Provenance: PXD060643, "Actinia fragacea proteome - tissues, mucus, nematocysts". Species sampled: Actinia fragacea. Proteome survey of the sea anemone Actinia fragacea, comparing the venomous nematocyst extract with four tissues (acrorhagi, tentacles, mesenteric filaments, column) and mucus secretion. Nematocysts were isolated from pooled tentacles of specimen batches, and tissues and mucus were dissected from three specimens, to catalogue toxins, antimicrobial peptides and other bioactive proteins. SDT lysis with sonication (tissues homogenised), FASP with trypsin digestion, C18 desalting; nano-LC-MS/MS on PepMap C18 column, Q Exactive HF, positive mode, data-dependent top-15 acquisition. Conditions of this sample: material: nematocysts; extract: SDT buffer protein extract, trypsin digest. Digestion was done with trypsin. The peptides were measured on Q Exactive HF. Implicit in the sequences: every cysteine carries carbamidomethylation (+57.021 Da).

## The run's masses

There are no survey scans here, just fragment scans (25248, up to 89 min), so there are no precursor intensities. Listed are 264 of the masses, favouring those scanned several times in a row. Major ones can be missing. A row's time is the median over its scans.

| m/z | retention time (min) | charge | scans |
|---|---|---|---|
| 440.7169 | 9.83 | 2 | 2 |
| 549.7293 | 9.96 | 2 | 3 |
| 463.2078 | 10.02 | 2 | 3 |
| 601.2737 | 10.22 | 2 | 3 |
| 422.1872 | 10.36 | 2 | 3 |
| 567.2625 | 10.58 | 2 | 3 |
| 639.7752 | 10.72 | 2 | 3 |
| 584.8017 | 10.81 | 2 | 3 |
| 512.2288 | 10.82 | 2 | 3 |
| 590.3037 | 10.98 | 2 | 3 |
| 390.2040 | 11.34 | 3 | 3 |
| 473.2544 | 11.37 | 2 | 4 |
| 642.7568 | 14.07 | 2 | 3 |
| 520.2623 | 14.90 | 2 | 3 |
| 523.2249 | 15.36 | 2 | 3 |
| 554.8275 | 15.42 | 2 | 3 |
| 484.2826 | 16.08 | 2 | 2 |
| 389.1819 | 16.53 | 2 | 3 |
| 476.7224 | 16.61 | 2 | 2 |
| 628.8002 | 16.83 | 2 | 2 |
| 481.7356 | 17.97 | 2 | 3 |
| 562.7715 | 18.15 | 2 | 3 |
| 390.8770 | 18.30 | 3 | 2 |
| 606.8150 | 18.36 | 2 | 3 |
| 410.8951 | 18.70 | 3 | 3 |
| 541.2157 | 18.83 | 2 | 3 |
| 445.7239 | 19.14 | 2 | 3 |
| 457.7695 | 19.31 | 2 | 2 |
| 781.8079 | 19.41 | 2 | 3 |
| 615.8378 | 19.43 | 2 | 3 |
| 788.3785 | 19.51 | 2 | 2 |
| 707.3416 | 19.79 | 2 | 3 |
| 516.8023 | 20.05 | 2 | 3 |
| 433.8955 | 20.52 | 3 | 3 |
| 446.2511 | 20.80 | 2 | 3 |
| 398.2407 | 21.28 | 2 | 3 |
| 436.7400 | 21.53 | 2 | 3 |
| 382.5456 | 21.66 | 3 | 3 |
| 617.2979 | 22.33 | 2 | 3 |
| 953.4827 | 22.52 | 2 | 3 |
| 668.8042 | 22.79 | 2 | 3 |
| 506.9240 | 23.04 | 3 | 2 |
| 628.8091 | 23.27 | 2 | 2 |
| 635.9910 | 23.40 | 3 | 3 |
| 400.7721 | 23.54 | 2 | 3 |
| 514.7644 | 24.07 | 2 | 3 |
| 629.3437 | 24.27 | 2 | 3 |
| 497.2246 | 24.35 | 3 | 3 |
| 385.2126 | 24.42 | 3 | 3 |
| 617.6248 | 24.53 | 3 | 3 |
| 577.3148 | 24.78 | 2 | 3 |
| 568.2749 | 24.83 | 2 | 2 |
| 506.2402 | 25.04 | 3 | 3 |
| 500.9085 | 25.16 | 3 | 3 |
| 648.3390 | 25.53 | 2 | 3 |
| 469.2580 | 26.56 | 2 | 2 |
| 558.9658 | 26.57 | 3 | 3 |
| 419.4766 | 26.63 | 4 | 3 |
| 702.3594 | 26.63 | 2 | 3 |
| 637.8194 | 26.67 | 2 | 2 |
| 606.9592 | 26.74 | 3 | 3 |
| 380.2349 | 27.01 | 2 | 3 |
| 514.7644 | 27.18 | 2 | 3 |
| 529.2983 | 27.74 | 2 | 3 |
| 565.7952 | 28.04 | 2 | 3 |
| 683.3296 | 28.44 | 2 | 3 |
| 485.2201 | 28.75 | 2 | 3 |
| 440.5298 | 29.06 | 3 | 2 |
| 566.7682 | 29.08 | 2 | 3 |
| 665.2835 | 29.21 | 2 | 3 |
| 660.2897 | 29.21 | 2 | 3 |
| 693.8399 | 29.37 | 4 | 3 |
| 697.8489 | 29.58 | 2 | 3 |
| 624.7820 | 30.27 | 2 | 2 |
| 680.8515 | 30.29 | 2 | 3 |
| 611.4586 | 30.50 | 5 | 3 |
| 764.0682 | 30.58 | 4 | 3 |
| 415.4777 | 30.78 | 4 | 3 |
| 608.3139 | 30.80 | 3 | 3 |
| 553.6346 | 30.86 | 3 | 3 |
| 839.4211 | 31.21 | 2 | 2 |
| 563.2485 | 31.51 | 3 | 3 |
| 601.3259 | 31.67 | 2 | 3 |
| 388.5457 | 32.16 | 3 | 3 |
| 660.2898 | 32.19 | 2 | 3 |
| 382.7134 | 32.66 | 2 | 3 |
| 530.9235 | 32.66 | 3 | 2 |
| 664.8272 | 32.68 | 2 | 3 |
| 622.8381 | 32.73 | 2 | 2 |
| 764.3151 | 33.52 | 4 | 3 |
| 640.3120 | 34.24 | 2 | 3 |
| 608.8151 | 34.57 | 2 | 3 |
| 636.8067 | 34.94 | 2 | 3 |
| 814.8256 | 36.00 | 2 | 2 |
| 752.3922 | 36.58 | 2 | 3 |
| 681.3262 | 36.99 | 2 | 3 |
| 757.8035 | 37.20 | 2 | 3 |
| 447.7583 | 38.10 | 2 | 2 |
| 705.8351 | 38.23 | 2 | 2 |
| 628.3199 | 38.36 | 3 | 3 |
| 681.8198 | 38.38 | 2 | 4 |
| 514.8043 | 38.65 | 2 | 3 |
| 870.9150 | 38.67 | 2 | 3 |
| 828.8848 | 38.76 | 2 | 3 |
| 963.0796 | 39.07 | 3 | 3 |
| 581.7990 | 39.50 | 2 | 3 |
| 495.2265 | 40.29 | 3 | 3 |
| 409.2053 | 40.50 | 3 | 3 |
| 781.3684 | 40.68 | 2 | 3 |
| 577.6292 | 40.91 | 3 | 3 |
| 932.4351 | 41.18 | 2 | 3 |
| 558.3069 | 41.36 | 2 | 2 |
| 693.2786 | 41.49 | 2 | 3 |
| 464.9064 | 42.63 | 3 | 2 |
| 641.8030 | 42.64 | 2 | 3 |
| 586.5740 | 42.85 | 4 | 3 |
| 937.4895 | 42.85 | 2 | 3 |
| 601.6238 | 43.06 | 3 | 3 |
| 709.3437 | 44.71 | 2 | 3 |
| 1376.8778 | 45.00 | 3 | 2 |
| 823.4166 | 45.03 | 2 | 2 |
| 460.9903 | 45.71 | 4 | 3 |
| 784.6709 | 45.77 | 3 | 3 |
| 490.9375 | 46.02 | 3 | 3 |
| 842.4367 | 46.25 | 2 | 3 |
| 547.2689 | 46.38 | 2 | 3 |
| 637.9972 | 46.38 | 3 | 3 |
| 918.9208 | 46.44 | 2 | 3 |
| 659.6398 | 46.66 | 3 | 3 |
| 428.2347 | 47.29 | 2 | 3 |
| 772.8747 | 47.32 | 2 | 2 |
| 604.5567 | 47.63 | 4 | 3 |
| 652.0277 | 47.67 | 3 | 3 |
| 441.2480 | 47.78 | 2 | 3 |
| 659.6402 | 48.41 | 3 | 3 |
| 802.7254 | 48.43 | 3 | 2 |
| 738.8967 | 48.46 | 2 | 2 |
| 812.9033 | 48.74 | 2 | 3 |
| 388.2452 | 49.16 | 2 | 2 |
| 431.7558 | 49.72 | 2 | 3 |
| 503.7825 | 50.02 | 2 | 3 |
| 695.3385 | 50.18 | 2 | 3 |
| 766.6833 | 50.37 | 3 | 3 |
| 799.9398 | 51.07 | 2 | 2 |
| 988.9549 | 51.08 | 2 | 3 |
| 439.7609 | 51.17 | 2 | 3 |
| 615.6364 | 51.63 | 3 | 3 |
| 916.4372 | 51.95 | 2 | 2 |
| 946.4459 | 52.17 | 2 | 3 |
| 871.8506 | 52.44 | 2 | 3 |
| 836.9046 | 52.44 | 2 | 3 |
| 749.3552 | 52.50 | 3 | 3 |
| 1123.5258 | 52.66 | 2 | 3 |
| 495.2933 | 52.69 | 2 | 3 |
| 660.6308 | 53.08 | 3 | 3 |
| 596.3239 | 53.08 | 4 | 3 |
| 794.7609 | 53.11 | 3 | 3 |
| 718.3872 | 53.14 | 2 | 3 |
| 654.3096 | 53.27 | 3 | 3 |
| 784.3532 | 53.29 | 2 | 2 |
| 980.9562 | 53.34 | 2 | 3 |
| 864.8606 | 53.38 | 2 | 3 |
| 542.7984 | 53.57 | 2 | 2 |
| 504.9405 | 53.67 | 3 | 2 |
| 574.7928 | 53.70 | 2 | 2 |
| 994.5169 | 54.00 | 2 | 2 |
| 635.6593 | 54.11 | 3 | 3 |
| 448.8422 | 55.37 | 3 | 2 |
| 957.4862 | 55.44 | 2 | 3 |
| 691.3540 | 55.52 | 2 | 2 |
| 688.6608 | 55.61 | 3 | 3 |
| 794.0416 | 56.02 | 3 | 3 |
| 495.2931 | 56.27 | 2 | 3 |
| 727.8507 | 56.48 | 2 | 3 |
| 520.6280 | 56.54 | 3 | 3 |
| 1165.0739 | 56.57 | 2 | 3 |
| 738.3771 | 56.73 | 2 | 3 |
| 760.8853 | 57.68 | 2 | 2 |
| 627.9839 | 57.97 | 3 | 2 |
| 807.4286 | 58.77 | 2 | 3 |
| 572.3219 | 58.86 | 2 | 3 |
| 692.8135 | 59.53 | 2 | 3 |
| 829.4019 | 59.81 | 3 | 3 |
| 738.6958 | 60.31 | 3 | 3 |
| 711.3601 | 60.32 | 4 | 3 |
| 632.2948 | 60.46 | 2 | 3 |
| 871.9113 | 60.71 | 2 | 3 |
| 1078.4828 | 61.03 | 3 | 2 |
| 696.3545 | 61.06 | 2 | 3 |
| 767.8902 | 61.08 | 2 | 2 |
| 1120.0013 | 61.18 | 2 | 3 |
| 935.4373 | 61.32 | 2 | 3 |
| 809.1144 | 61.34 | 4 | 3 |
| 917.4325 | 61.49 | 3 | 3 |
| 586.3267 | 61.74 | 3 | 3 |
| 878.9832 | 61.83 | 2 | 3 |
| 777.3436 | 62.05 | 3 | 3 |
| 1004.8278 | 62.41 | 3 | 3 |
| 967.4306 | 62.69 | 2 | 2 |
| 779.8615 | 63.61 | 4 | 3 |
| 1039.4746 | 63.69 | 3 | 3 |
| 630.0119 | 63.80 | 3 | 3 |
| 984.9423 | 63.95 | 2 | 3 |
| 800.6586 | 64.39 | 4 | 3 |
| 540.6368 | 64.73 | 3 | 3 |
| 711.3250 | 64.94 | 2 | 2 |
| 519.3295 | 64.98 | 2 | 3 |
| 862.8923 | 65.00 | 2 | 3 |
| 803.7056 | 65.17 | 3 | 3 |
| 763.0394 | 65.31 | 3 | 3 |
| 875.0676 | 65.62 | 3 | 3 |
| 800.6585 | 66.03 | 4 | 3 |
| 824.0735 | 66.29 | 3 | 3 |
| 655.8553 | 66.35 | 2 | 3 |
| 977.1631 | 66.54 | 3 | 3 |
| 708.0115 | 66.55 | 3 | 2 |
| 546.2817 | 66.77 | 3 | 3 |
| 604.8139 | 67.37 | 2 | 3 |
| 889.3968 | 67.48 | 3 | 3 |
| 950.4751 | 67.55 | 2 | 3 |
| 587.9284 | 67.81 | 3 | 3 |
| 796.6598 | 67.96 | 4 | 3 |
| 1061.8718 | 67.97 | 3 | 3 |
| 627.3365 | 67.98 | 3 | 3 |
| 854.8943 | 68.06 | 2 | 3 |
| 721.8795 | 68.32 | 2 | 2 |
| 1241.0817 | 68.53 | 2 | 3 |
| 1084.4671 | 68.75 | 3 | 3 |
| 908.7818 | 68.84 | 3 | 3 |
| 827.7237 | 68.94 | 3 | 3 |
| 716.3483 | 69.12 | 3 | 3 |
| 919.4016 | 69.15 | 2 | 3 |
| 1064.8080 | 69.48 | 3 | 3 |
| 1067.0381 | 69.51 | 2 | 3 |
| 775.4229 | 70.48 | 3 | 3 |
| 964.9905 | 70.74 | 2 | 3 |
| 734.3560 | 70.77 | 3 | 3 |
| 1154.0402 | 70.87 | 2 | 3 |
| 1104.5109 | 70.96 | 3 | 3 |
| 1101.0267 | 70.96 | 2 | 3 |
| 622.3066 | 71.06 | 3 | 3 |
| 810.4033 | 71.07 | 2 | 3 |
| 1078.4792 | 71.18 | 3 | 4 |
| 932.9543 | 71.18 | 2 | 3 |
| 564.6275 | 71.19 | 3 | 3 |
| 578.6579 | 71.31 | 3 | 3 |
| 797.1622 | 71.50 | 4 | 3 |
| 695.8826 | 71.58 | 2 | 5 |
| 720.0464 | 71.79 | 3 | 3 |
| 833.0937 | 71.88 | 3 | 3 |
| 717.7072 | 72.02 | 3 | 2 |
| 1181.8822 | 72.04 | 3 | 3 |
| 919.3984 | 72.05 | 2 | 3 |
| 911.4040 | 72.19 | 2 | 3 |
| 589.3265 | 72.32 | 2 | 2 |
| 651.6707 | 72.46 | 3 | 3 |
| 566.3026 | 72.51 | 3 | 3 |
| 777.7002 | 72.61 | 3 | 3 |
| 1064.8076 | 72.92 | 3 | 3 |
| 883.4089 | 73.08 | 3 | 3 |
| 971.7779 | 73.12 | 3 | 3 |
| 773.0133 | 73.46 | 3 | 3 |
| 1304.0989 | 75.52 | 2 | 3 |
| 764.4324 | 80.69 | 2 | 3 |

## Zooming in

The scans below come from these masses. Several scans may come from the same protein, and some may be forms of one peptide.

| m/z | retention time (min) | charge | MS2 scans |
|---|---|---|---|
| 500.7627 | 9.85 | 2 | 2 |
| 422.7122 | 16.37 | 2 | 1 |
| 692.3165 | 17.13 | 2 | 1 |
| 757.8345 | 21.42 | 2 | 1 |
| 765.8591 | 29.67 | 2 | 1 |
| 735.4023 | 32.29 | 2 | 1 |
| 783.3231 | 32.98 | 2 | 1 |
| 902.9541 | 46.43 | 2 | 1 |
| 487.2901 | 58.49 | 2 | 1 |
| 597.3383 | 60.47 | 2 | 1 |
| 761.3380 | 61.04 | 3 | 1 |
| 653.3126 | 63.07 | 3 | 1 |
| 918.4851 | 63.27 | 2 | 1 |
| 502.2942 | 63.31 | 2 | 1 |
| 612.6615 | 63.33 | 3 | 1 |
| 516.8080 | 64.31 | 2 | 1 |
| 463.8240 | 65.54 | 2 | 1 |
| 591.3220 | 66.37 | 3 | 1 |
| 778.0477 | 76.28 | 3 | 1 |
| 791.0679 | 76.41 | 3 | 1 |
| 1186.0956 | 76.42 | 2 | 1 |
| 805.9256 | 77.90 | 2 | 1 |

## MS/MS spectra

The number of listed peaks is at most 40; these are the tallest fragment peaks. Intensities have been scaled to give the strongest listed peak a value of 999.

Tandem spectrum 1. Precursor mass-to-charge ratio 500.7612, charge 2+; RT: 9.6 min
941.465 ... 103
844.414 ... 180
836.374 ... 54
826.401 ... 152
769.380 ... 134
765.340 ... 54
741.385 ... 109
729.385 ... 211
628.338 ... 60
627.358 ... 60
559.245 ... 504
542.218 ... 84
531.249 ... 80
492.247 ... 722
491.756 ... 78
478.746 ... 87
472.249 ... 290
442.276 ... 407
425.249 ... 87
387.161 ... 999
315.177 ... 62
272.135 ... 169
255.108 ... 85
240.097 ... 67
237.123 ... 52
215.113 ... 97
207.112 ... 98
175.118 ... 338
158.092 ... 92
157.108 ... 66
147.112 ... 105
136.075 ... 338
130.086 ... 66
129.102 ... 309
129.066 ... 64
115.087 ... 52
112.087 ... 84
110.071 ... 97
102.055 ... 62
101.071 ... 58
What it could be:
#1 RDTGEPLGR 99%
Peak assignments: 175.118 (y1), 442.276 (y4), 628.338 (y6), 729.385 (y7), 844.414 (y8), 272.135 (b2), 559.245 (b5), 769.380 (b7), 826.401 (b8), 157.108 (y1-H2O), 158.092 (y1-NH3), 215.113 (y2-NH3), 425.249 (y4-NH3), 255.108 (b2-NH3), 542.218 (b5-NH3), 531.249 (a5), 741.385 (a7), 491.756 (prec-H2O++), 492.247 (prec-NH3++), 102.055 (immonium E), 112.087 (immonium R-NH3)

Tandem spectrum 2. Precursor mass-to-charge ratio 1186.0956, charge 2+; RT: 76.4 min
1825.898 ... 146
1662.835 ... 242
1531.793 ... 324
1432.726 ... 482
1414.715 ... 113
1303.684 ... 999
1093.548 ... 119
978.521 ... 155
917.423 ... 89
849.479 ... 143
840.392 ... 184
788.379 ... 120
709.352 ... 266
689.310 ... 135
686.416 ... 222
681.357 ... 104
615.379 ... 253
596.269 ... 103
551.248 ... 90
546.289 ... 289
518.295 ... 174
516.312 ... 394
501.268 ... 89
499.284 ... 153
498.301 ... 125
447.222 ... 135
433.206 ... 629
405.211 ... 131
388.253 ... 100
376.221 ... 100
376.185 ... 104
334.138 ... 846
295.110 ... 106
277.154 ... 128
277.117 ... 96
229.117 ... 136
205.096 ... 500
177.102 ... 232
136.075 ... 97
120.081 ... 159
What it could be:
#1 GFEVLYMVEPIDEYAVQQLK 99%
Peak assignments: 388.253 (y3), 516.312 (y4), 615.379 (y5), 686.416 (y6), 849.479 (y7), 978.521 (y8), 1093.548 (y9), 1303.684 (y11), 1432.726 (y12), 1531.793 (y13), 1662.835 (y14), 1825.898 (y15), 205.096 (b2), 334.138 (b3), 433.206 (b4), 546.289 (b5), 709.352 (b6), 840.392 (b7), 498.301 (y4-H2O), 499.284 (y4-NH3), 1414.715 (y12-H2O), 177.102 (a2), 405.211 (a4), 518.295 (a5), 681.357 (a6), 229.117 (internal EV), 277.117 (internal FE), 277.154 (internal LY), 295.110 (internal YM), 376.185 (internal FEV), 376.221 (internal VLY), 689.310 (internal PIDEYA), 120.081 (immonium F), 136.075 (immonium Y)

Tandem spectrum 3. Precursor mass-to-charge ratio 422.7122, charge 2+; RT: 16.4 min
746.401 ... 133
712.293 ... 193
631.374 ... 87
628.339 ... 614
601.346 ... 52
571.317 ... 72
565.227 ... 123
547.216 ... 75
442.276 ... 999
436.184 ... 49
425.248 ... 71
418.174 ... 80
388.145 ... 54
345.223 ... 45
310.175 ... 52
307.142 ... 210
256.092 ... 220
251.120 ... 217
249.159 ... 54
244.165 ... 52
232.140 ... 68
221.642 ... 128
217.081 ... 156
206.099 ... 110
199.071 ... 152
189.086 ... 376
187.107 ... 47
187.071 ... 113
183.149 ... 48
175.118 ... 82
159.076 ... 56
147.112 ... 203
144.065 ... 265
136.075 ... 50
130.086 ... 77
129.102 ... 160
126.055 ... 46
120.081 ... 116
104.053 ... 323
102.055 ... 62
Compared with scan 1, the neutral mass is about 156.10 Da lighter. Shared peaks include that scan's y1, y4 and y6.
What it could be:
#1 DTGEPLGR 99%
Peak assignments: 175.118 (y1), 232.140 (y2), 345.223 (y3), 442.276 (y4), 221.642 (y4++), 571.317 (y5), 628.339 (y6), 217.081 (b2), 425.248 (y4-NH3), 199.071 (b2-H2O), 256.092 (b3-H2O), 189.086 (a2), 159.076 (internal TG), 187.071 (internal GE), 102.055 (immonium E)

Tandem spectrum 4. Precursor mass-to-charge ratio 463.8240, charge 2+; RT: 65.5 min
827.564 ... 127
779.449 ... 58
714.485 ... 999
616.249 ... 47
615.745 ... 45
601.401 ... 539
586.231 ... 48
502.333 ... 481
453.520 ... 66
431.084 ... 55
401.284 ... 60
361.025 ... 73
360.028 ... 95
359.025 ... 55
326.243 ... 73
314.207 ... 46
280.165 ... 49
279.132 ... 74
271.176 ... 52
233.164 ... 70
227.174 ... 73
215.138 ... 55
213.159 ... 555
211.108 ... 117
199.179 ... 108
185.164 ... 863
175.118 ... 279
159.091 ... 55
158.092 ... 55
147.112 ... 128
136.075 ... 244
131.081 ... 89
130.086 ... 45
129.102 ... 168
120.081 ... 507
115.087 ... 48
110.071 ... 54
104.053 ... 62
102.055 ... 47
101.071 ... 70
What it could be:
#1 VLLVTLLR 99%
Peak assignments: 175.118 (y1), 401.284 (y3), 502.333 (y4), 601.401 (y5), 714.485 (y6), 827.564 (y7), 213.159 (b2), 326.243 (b3), 158.092 (y1-NH3), 271.176 (y2-NH3), 185.164 (a2), 199.179 (internal LL-CO), 215.138 (internal TL), 227.174 (internal LL), 314.207 (internal LVT)

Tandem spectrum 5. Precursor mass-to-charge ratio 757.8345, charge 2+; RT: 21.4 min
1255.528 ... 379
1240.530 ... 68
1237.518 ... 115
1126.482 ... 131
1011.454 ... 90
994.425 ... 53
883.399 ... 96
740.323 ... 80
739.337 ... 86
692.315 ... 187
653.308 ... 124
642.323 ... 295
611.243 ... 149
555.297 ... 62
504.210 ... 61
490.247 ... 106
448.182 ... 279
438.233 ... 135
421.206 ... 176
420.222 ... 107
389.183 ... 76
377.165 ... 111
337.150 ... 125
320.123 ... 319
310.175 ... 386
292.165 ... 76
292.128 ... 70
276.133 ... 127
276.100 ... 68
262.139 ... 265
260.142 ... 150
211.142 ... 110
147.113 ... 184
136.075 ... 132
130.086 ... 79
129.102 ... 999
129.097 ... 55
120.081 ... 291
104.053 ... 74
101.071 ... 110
What it could be:
#1 MKEDQTEYLDDK 99%
Peak assignments: 147.113 (y1), 262.139 (y2), 377.165 (y3), 490.247 (y4), 653.308 (y5), 883.399 (y7), 1011.454 (y8), 1126.482 (y9), 1255.528 (y10), 692.315 (y11++), 260.142 (b2), 389.183 (b3), 504.210 (b4), 129.102 (y1-H2O), 130.086 (y1-NH3), 994.425 (y8-NH3), 1237.518 (y10-H2O), 101.071 (immonium Q), 104.053 (immonium M), 136.075 (immonium Y)

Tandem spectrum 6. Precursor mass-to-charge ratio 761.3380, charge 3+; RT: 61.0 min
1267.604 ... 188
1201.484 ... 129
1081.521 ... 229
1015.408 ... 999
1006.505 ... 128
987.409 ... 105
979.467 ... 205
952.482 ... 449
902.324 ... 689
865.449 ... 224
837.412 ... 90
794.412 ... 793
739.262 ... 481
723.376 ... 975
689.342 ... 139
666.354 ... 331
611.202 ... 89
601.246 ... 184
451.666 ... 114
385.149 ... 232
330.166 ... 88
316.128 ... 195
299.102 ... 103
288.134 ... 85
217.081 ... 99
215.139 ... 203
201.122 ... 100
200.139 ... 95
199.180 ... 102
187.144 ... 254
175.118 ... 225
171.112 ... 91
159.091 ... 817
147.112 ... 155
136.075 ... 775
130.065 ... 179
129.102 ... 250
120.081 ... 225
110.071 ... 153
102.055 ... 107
What it could be:
#1 HNDDEQYIWESAAGGSFTVR 90%
Peak assignments: 175.118 (y1), 666.354 (y6), 723.376 (y7), 794.412 (y8), 865.449 (y9), 952.482 (y10), 1081.521 (y11), 1267.604 (y12), 611.202 (b5), 739.262 (b6), 902.324 (b7), 451.666 (b7++), 1015.408 (b8), 1201.484 (b9), 601.246 (b9++), 987.409 (a8), 201.122 (internal TV), 217.081 (internal ES), 288.134 (internal WE-CO), 316.128 (internal WE), 102.055 (immonium E), 110.071 (immonium H), 120.081 (immonium F), 136.075 (immonium Y), 159.091 (immonium W)

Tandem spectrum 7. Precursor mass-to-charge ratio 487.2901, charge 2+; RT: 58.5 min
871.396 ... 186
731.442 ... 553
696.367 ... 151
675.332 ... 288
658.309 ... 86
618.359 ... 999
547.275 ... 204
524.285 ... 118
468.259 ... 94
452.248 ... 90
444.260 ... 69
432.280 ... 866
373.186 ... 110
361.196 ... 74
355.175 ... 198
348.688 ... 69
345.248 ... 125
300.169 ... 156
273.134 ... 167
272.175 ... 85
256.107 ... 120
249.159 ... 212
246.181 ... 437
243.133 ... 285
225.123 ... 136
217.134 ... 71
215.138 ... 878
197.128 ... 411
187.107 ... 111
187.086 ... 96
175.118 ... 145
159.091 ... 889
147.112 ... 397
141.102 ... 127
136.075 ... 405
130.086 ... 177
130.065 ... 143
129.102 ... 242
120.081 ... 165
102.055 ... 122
What it could be:
#1 ELLWSVVK 99%
Peak assignments: 147.112 (y1), 246.181 (y2), 345.248 (y3), 432.280 (y4), 618.359 (y5), 731.442 (y6), 243.133 (b2), 129.102 (y1-H2O), 130.086 (y1-NH3), 225.123 (b2-H2O), 524.285 (b4-H2O), 102.055 (a1), 215.138 (a2), 187.107 (internal SV), 272.175 (internal LW-CO), 300.169 (internal LW), 355.175 (internal WSV-H2O), 373.186 (internal WSV), 159.091 (immonium W)

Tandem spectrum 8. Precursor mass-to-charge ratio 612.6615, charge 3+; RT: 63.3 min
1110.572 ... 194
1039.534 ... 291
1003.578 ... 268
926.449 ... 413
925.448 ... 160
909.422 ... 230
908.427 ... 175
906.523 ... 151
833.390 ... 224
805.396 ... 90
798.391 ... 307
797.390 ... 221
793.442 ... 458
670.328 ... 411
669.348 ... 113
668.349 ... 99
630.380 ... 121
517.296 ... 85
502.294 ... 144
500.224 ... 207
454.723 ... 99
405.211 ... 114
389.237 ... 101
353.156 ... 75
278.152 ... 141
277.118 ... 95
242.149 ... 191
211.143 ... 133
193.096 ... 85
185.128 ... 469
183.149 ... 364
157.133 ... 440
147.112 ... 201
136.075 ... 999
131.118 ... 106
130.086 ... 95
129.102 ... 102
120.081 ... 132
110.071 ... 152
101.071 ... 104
What it could be:
#1 HSQFIGYPIYLQLEK 99%
Peak assignments: 147.112 (y1), 389.237 (y3), 517.296 (y4), 630.380 (y5), 793.442 (y6), 906.523 (y7), 1003.578 (y8), 502.294 (y8++), 353.156 (b3), 500.224 (b4), 670.328 (b6), 833.390 (b7), 129.102 (y1-H2O), 130.086 (y1-NH3), 805.396 (a7), 183.149 (internal PI-CO), 211.143 (internal PI), 242.149 (internal LQ), 405.211 (internal YLQ), 101.071 (immonium Q), 110.071 (immonium H), 120.081 (immonium F), 136.075 (immonium Y)

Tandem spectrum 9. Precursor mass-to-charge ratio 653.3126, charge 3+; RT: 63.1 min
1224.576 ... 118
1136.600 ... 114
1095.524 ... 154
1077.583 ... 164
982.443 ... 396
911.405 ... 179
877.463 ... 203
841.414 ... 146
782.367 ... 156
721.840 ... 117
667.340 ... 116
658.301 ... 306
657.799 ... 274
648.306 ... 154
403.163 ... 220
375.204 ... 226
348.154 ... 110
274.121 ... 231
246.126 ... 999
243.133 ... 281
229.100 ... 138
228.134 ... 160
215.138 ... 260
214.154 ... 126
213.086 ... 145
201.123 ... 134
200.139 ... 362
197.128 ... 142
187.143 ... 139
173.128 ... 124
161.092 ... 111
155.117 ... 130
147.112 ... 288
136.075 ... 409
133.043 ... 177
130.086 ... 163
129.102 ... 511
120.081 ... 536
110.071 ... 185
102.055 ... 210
What it could be:
#1 CLELFAEIAEDKDNYK 99%
Peak assignments: 147.112 (y1), 667.340 (y5), 782.367 (y6), 911.405 (y7), 982.443 (y8), 1095.524 (y9), 1224.576 (y10), 648.306 (y11++), 721.840 (y12++), 274.121 (b2), 403.163 (b3), 129.102 (y1-H2O), 130.086 (y1-NH3), 133.043 (a1), 246.126 (a2), 215.138 (internal LE-CO), 243.133 (internal LE), 348.154 (internal FAE), 102.055 (immonium E), 120.081 (immonium F), 136.075 (immonium Y)

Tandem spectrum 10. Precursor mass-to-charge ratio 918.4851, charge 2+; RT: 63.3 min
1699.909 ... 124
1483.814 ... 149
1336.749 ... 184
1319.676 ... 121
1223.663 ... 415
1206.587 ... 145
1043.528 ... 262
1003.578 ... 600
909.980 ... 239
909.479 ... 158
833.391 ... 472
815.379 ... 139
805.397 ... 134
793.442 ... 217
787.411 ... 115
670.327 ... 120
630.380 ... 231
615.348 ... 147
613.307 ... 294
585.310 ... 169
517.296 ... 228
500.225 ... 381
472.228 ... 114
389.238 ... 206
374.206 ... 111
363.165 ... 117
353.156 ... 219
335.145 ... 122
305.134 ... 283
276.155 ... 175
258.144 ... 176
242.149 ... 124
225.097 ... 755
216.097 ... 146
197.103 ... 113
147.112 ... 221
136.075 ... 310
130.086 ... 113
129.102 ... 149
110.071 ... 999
The same neutral mass as scan 8, in a different charge state and at about the same time. The peaks in common include that scan's b6, b7, y1, y3, y4, y5, y6 and y8.
What it could be:
#1 HSQFIGYPIYLQLEK 99%
Peak assignments: 147.112 (y1), 276.155 (y2), 389.238 (y3), 517.296 (y4), 630.380 (y5), 793.442 (y6), 1003.578 (y8), 1223.663 (y10), 1336.749 (y11), 1483.814 (y12), 225.097 (b2), 353.156 (b3), 500.225 (b4), 613.307 (b5), 670.327 (b6), 833.391 (b7), 1043.528 (b9), 1206.587 (b10), 1319.676 (b11), 129.102 (y1-H2O), 130.086 (y1-NH3), 258.144 (y2-H2O), 335.145 (b3-H2O), 815.379 (b7-H2O), 197.103 (a2), 472.228 (a4), 585.310 (a5), 805.397 (a7), 909.479 (prec-H2O++), 909.980 (prec-NH3++), 216.097 (internal SQ), 242.149 (internal LQ), 363.165 (internal SQF), 374.206 (internal YPI), 615.348 (internal PIYLQ), 110.071 (immonium H), 136.075 (immonium Y)

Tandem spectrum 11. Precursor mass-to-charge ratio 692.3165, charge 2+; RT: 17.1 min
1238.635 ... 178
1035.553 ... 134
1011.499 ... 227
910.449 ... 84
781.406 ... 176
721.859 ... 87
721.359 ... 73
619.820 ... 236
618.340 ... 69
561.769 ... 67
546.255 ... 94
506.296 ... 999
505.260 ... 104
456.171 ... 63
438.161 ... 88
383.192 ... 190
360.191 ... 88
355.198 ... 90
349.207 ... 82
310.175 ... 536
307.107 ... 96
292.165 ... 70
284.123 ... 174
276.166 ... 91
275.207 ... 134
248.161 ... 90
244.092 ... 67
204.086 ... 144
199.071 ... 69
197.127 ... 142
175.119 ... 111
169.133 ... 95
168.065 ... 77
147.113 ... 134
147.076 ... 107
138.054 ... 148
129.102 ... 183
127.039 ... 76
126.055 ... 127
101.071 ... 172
What it could be:
#1 EDQTEYLDDKK 99%
Peak assignments: 147.113 (y1), 275.207 (y2), 505.260 (y4), 618.340 (y5), 781.406 (y6), 910.449 (y7), 1011.499 (y8), 129.102 (y1-H2O), 561.769 (y9-NH3++), 456.171 (b4-H2O), 101.071 (immonium Q)

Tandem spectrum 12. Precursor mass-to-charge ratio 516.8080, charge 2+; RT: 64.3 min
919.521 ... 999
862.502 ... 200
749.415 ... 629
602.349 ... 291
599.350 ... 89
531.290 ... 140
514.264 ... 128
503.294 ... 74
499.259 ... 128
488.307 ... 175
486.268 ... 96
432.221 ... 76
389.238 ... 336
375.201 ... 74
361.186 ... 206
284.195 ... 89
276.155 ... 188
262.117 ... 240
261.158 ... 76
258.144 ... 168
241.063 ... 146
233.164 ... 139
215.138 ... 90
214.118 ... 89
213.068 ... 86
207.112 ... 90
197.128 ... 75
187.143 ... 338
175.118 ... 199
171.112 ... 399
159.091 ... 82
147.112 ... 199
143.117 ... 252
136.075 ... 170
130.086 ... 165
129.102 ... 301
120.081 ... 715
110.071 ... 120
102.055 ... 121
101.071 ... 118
What it could be:
#1 IGLFNVLEK 99%
Peak assignments: 147.112 (y1), 276.155 (y2), 389.238 (y3), 488.307 (y4), 602.349 (y5), 749.415 (y6), 862.502 (y7), 919.521 (y8), 171.112 (b2), 284.195 (b3), 129.102 (y1-H2O), 130.086 (y1-NH3), 258.144 (y2-H2O), 143.117 (a2), 214.118 (internal NV), 233.164 (internal LF-CO), 261.158 (internal LF), 262.117 (internal FN), 361.186 (internal FNV), 375.201 (internal LFN), 432.221 (internal GLFN), 102.055 (immonium E), 120.081 (immonium F)

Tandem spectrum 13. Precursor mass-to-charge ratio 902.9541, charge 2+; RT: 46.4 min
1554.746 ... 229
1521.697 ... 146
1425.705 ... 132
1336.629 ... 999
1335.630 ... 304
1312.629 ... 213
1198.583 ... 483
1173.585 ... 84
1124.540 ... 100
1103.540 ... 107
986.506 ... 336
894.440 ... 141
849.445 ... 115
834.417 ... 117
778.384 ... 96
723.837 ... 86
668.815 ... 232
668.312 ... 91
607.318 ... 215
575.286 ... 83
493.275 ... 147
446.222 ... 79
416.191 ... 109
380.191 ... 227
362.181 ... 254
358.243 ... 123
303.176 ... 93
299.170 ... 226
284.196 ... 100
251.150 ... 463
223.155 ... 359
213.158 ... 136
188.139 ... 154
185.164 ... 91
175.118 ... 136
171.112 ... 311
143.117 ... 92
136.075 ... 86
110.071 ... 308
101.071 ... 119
What it could be:
#1 HLEINPDHSIMETLR 99%
Peak assignments: 175.118 (y1), 849.445 (y7), 986.506 (y8), 1198.583 (y10), 1312.629 (y11), 1425.705 (y12), 1554.746 (y13), 834.417 (y14++), 251.150 (b2), 380.191 (b3), 493.275 (b4), 607.318 (b5), 362.181 (b3-H2O), 223.155 (a2), 894.440 (prec-NH3++), 110.071 (immonium H)

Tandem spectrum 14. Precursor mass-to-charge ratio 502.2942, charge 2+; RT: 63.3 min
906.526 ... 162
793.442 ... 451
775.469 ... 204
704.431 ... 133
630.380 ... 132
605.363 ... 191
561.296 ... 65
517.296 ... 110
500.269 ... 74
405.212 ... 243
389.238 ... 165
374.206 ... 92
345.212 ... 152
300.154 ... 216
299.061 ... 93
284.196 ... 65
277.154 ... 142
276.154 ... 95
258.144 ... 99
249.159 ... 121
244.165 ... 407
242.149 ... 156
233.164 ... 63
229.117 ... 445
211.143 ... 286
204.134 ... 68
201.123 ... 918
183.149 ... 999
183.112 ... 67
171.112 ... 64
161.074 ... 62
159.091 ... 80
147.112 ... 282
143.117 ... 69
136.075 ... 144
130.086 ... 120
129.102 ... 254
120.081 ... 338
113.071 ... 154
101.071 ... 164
Relative to scan 10, the neutral mass is about 832.38 Da lighter. Shared peaks include scan 10's y1, y2, y3, y4, y5 and y6. Shifted by that mass: that scan's b9 to 211.143 (b2 here), b10 to 374.206 (b3 here).
What it could be:
#1 PIYLQLEK 99%
Peak assignments: 147.112 (y1), 276.154 (y2), 389.238 (y3), 517.296 (y4), 630.380 (y5), 793.442 (y6), 906.526 (y7), 211.143 (b2), 374.206 (b3), 129.102 (y1-H2O), 130.086 (y1-NH3), 258.144 (y2-H2O), 500.269 (y4-NH3), 183.149 (a2), 405.212 (internal YLQ), 101.071 (immonium Q), 136.075 (immonium Y)

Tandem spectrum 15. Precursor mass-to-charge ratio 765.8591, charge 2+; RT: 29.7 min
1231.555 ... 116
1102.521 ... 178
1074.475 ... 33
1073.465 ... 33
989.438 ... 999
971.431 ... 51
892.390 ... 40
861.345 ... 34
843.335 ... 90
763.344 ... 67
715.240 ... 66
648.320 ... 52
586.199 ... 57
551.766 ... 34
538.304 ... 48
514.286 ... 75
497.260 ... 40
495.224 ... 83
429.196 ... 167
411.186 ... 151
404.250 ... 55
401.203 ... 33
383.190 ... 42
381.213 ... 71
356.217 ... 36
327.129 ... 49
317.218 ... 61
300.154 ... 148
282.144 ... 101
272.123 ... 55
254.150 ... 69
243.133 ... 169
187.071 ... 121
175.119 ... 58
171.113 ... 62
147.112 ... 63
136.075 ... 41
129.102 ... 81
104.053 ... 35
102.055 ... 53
What it could be:
#1 EGLELPEDEDEKK 99%
Peak assignments: 147.112 (y1), 404.250 (y3), 648.320 (y5), 763.344 (y6), 892.390 (y7), 989.438 (y8), 495.224 (y8++), 1102.521 (y9), 551.766 (y9++), 1231.555 (y10), 187.071 (b2), 300.154 (b3), 429.196 (b4), 129.102 (y1-H2O), 971.431 (y8-H2O), 282.144 (b3-H2O), 411.186 (b4-H2O), 102.055 (a1), 401.203 (a4), 171.113 (internal GL), 243.133 (internal LE), 356.217 (internal LEL), 586.199 (internal PEDED), 715.240 (internal PEDEDE)

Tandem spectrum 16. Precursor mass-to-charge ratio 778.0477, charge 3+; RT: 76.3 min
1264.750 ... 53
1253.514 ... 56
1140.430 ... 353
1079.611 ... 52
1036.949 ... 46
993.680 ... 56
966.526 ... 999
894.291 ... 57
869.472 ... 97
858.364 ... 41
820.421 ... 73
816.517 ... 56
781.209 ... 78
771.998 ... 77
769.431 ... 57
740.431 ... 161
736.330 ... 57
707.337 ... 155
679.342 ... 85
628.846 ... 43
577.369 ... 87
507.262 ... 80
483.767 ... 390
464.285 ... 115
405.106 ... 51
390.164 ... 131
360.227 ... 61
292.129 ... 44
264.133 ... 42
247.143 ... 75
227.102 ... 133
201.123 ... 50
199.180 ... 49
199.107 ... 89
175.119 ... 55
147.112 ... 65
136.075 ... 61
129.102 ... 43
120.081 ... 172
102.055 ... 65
What it could be:
#1 VFIM(+15.99)DNCEDLIPEYLGFIK 99%
Peak assignments: 147.112 (y1), 464.285 (y4), 577.369 (y5), 740.431 (y6), 869.472 (y7), 966.526 (y8), 483.767 (y8++), 1079.611 (y9), 247.143 (b2), 360.227 (b3), 507.262 (b4), 736.330 (b6), 1140.430 (b9), 1253.514 (b10), 129.102 (y1-H2O), 199.107 (internal PE-CO), 227.102 (internal PE), 390.164 (internal PEY), 405.106 (internal CED), 707.337 (internal PEYLGF), 102.055 (immonium E), 120.081 (immonium F), 136.075 (immonium Y)

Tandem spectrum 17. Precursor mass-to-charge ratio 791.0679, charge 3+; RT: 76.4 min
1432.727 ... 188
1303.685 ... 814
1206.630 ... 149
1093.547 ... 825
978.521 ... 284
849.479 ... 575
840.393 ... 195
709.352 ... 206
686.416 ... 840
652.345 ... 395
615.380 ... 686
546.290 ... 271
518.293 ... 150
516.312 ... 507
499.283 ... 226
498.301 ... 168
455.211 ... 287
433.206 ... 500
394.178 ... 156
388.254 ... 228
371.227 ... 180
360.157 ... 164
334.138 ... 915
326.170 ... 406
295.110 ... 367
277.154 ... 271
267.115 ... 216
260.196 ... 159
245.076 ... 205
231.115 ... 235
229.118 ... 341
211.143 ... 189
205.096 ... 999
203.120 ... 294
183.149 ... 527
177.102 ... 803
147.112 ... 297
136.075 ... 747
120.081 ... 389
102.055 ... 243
Same neutral mass as scan 2, at another charge and at about the same time. The peaks in common include that scan's y4, y5, y6, y7, y8, y9, y11 and y12.
What it could be:
#1 GFEVLYMVEPIDEYAVQQLK 99%
Peak assignments: 147.112 (y1), 260.196 (y2), 388.254 (y3), 516.312 (y4), 615.380 (y5), 686.416 (y6), 849.479 (y7), 978.521 (y8), 1093.547 (y9), 1206.630 (y10), 1303.685 (y11), 652.345 (y11++), 1432.727 (y12), 205.096 (b2), 334.138 (b3), 433.206 (b4), 546.290 (b5), 709.352 (b6), 840.393 (b7), 371.227 (y3-NH3), 498.301 (y4-H2O), 499.283 (y4-NH3), 177.102 (a2), 518.293 (a5), 183.149 (internal PI-CO), 203.120 (internal MV-CO), 211.143 (internal PI), 229.118 (internal EV), 231.115 (internal MV), 245.076 (internal DE), 267.115 (internal YM-CO), 277.154 (internal LY), 295.110 (internal YM), 326.170 (internal VEP), 360.157 (internal MVE), 394.178 (internal YMV), 455.211 (internal EPID), 102.055 (immonium E), 120.081 (immonium F), 136.075 (immonium Y)

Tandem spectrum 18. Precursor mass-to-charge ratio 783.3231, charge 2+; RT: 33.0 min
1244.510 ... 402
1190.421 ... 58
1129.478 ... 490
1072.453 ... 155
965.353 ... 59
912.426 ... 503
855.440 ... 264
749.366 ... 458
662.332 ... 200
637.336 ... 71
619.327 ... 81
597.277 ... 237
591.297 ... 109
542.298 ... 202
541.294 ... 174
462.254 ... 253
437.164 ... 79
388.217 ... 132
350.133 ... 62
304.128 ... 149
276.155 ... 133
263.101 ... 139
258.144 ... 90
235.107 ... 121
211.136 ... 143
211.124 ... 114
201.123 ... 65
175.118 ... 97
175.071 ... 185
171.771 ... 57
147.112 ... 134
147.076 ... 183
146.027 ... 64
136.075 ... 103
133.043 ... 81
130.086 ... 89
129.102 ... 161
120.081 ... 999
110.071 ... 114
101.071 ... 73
What it could be:
#1 SSFDGCYSAESVEK 99%
Peak assignments: 147.112 (y1), 276.155 (y2), 462.254 (y4), 591.297 (y5), 662.332 (y6), 749.366 (y7), 912.426 (y8), 1072.453 (y9), 1129.478 (y10), 1244.510 (y11), 175.071 (b2), 437.164 (b4), 129.102 (y1-H2O), 130.086 (y1-NH3), 258.144 (y2-H2O), 304.128 (b3-H2O), 147.076 (a2), 235.107 (internal SF), 263.101 (internal FD), 350.133 (internal SFD), 120.081 (immonium F), 133.043 (immonium C(cam)), 136.075 (immonium Y)

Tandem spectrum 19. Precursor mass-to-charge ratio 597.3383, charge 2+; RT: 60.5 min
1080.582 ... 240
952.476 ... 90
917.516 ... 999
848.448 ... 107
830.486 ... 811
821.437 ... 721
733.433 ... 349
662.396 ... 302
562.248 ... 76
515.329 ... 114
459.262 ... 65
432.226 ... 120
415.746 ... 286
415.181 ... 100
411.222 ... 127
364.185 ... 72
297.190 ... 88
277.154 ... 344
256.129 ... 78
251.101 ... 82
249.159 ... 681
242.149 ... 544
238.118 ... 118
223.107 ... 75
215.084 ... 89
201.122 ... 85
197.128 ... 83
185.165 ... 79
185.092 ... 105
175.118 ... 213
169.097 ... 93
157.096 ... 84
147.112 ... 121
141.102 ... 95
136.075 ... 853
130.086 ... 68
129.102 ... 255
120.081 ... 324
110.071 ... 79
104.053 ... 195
What it could be:
#1 IYSPAFNLIR 99%
Peak assignments: 175.118 (y1), 515.329 (y4), 662.396 (y5), 733.433 (y6), 830.486 (y7), 415.746 (y7++), 917.516 (y8), 459.262 (y8++), 1080.582 (y9), 277.154 (b2), 364.185 (b3), 249.159 (a2), 141.102 (internal PA-CO), 157.096 (internal SP-CO), 169.097 (internal PA), 185.092 (internal SP), 223.107 (internal YS-CO), 238.118 (internal SPA-H2O), 251.101 (internal YS), 256.129 (internal SPA), 120.081 (immonium F), 136.075 (immonium Y)

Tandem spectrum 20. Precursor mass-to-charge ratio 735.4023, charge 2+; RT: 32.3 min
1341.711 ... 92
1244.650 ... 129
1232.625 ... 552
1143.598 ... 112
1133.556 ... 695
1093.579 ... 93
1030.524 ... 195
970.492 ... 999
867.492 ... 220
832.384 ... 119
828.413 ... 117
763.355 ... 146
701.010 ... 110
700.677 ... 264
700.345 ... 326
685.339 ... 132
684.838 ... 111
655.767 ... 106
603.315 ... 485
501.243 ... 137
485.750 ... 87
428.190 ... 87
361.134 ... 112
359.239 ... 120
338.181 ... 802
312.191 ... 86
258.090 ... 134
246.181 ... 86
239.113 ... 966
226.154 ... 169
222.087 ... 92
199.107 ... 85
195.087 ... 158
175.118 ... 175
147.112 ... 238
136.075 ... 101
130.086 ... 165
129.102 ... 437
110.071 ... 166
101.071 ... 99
What it could be:
#1 KPTIVVNDPEMVK 99%
Peak assignments: 147.112 (y1), 246.181 (y2), 603.315 (y5), 832.384 (y7), 1030.524 (y9), 1143.598 (y10), 1244.650 (y11), 1341.711 (y12), 226.154 (b2), 867.492 (b8), 1093.579 (b10), 129.102 (y1-H2O), 130.086 (y1-NH3), 312.191 (internal PTI)

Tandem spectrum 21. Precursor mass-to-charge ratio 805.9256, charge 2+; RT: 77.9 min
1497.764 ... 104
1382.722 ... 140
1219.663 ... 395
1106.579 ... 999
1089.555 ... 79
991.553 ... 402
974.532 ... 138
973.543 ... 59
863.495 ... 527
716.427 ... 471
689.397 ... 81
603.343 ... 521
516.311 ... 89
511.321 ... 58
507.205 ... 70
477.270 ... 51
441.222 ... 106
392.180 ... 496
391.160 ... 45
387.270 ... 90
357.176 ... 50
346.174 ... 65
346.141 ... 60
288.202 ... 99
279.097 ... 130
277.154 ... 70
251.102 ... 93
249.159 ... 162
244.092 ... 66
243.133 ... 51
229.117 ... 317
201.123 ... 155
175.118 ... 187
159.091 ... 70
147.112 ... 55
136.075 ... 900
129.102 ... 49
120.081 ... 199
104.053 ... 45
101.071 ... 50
What it could be:
#1 IDYLDQFISEVLR 99%
Peak assignments: 175.118 (y1), 288.202 (y2), 387.270 (y3), 516.311 (y4), 603.343 (y5), 716.427 (y6), 863.495 (y7), 991.553 (y8), 1106.579 (y9), 1219.663 (y10), 1382.722 (y11), 1497.764 (y12), 229.117 (b2), 392.180 (b3), 973.543 (y8-H2O), 974.532 (y8-NH3), 1089.555 (y9-NH3), 201.123 (a2), 244.092 (internal DQ), 249.159 (internal YL-CO), 251.102 (internal DY-CO), 277.154 (internal YL), 279.097 (internal DY), 357.176 (internal LDQ), 391.160 (internal DQF), 507.205 (internal DYLD), 101.071 (immonium Q), 120.081 (immonium F), 136.075 (immonium Y)

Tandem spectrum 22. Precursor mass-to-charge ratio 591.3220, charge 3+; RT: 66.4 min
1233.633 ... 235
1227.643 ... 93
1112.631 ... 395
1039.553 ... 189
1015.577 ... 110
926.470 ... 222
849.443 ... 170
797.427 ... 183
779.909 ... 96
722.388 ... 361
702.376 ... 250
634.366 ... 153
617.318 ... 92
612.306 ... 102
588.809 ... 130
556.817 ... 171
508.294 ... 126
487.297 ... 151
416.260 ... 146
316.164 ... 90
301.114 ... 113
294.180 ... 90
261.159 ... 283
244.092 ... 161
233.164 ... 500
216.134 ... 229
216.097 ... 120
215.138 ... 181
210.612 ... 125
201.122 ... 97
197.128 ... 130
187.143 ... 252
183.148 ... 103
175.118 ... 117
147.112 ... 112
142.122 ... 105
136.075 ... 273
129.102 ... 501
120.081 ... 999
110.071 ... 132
What it could be:
#1 LTNPIGHLEYFAGIAR 99%
Peak assignments: 175.118 (y1), 416.260 (y4), 487.297 (y5), 634.366 (y6), 797.427 (y7), 926.470 (y8), 1039.553 (y9), 588.809 (y10++), 1233.633 (y11), 617.318 (y11++), 722.388 (y13++), 215.138 (b2), 197.128 (b2-H2O), 187.143 (a2), 216.097 (internal TN), 110.071 (immonium H), 120.081 (immonium F), 136.075 (immonium Y)

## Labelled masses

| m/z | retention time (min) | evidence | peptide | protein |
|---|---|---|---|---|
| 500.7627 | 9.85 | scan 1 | RDTGEPLGR | Heat shock protein HSP 90-alpha-like (A0A6P8IJR4) |
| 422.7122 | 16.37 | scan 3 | DTGEPLGR | Heat shock protein HSP 90-alpha-like (A0A6P8IJR4) |
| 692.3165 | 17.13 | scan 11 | EDQTEYLDDKK | Heat shock protein HSP 90-alpha-like (A0A6P8IJR4) |
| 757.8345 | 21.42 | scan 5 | MKEDQTEYLDDK | Heat shock protein HSP 90-alpha-like (A0A6P8IJR4) |
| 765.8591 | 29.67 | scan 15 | EGLELPEDEDEKK | Heat shock protein HSP 90-alpha-like (A0A6P8IJR4) |
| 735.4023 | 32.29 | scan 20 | KPTIVVNDPEMVK | Cytochrome P450 3A1-like (A0A6P8HYV5) |
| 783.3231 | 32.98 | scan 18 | SSFDGCYSAESVEK | Cytochrome P450 monooxygenase aclC-like (A0A6P8IG09) |
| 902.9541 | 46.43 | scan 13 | HLEINPDHSIMETLR | Heat shock protein HSP 90-alpha-like (A0A6P8IJR4) |
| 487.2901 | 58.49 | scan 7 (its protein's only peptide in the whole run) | ELLWSVVK | Lipoxygenase homology domain-containing protein 1-like (A0A6P8HWB2) (rests on one peptide) |
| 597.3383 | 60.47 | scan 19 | IYSPAFNLIR | Cytochrome P450 3A1-like (A0A6P8HYV5) |
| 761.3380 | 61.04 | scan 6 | HNDDEQYIWESAAGGSFTVR | Heat shock protein HSP 90-alpha-like (A0A6P8IJR4) |
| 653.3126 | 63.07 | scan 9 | CLELFAEIAEDKDNYK | Heat shock protein HSP 90-alpha-like (A0A6P8IJR4) |
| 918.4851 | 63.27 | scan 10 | HSQFIGYPIYLQLEK | Heat shock protein HSP 90-alpha-like (A0A6P8IJR4) |
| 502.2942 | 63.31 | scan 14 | PIYLQLEK | Heat shock protein HSP 90-alpha-like (A0A6P8IJR4) |
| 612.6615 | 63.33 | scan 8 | HSQFIGYPIYLQLEK | Heat shock protein HSP 90-alpha-like (A0A6P8IJR4) |
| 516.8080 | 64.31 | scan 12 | IGLFNVLEK | Cytochrome P450 3A1-like (A0A6P8HYV5) |
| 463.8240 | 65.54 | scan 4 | VLLVTLLR | Cytochrome P450 monooxygenase aclC-like (A0A6P8IG09) |
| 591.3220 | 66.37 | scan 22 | LTNPIGHLEYFAGIAR | Cytochrome P450 3A1-like (A0A6P8HYV5) |
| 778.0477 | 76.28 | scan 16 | VFIM(+15.99)DNCEDLIPEYLGFIK | Heat shock protein HSP 90-alpha-like (A0A6P8IJR4) |
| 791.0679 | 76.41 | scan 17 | GFEVLYMVEPIDEYAVQQLK | Heat shock protein HSP 90-alpha-like (A0A6P8IJR4) |
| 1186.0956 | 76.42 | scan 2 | GFEVLYMVEPIDEYAVQQLK | Heat shock protein HSP 90-alpha-like (A0A6P8IJR4) |
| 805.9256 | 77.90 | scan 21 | IDYLDQFISEVLR | Cytochrome P450 3A1-like (A0A6P8HYV5) |

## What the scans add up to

- Scans 1, 2, 3, 5, 6, 8, 9, 10, 11, 13, 14, 15, 16 and 17: 12 peptides of Heat shock protein HSP 90-alpha-like (LOC116301725, A0A6P8IJR4, Actinia tenebrosa). These scans cover residues 153-181, 189-201, 209-223, 362-380, 414-429, 509-528, 541-553 and 627-641 of its 728 residues.
- Scans 4 and 18: 2 peptides of Cytochrome P450 monooxygenase aclC-like (LOC116300856, A0A6P8IG09, Actinia tenebrosa). These scans cover residues 126-139 and 437-444 of its 482 residues.
- Scans 12, 19, 20, 21 and 22: 5 peptides of Cytochrome P450 3A1-like (LOC116296667, A0A6P8HYV5, Actinia tenebrosa). These scans cover residues 74-86, 227-242, 344-366 and 445-453 of its 486 residues.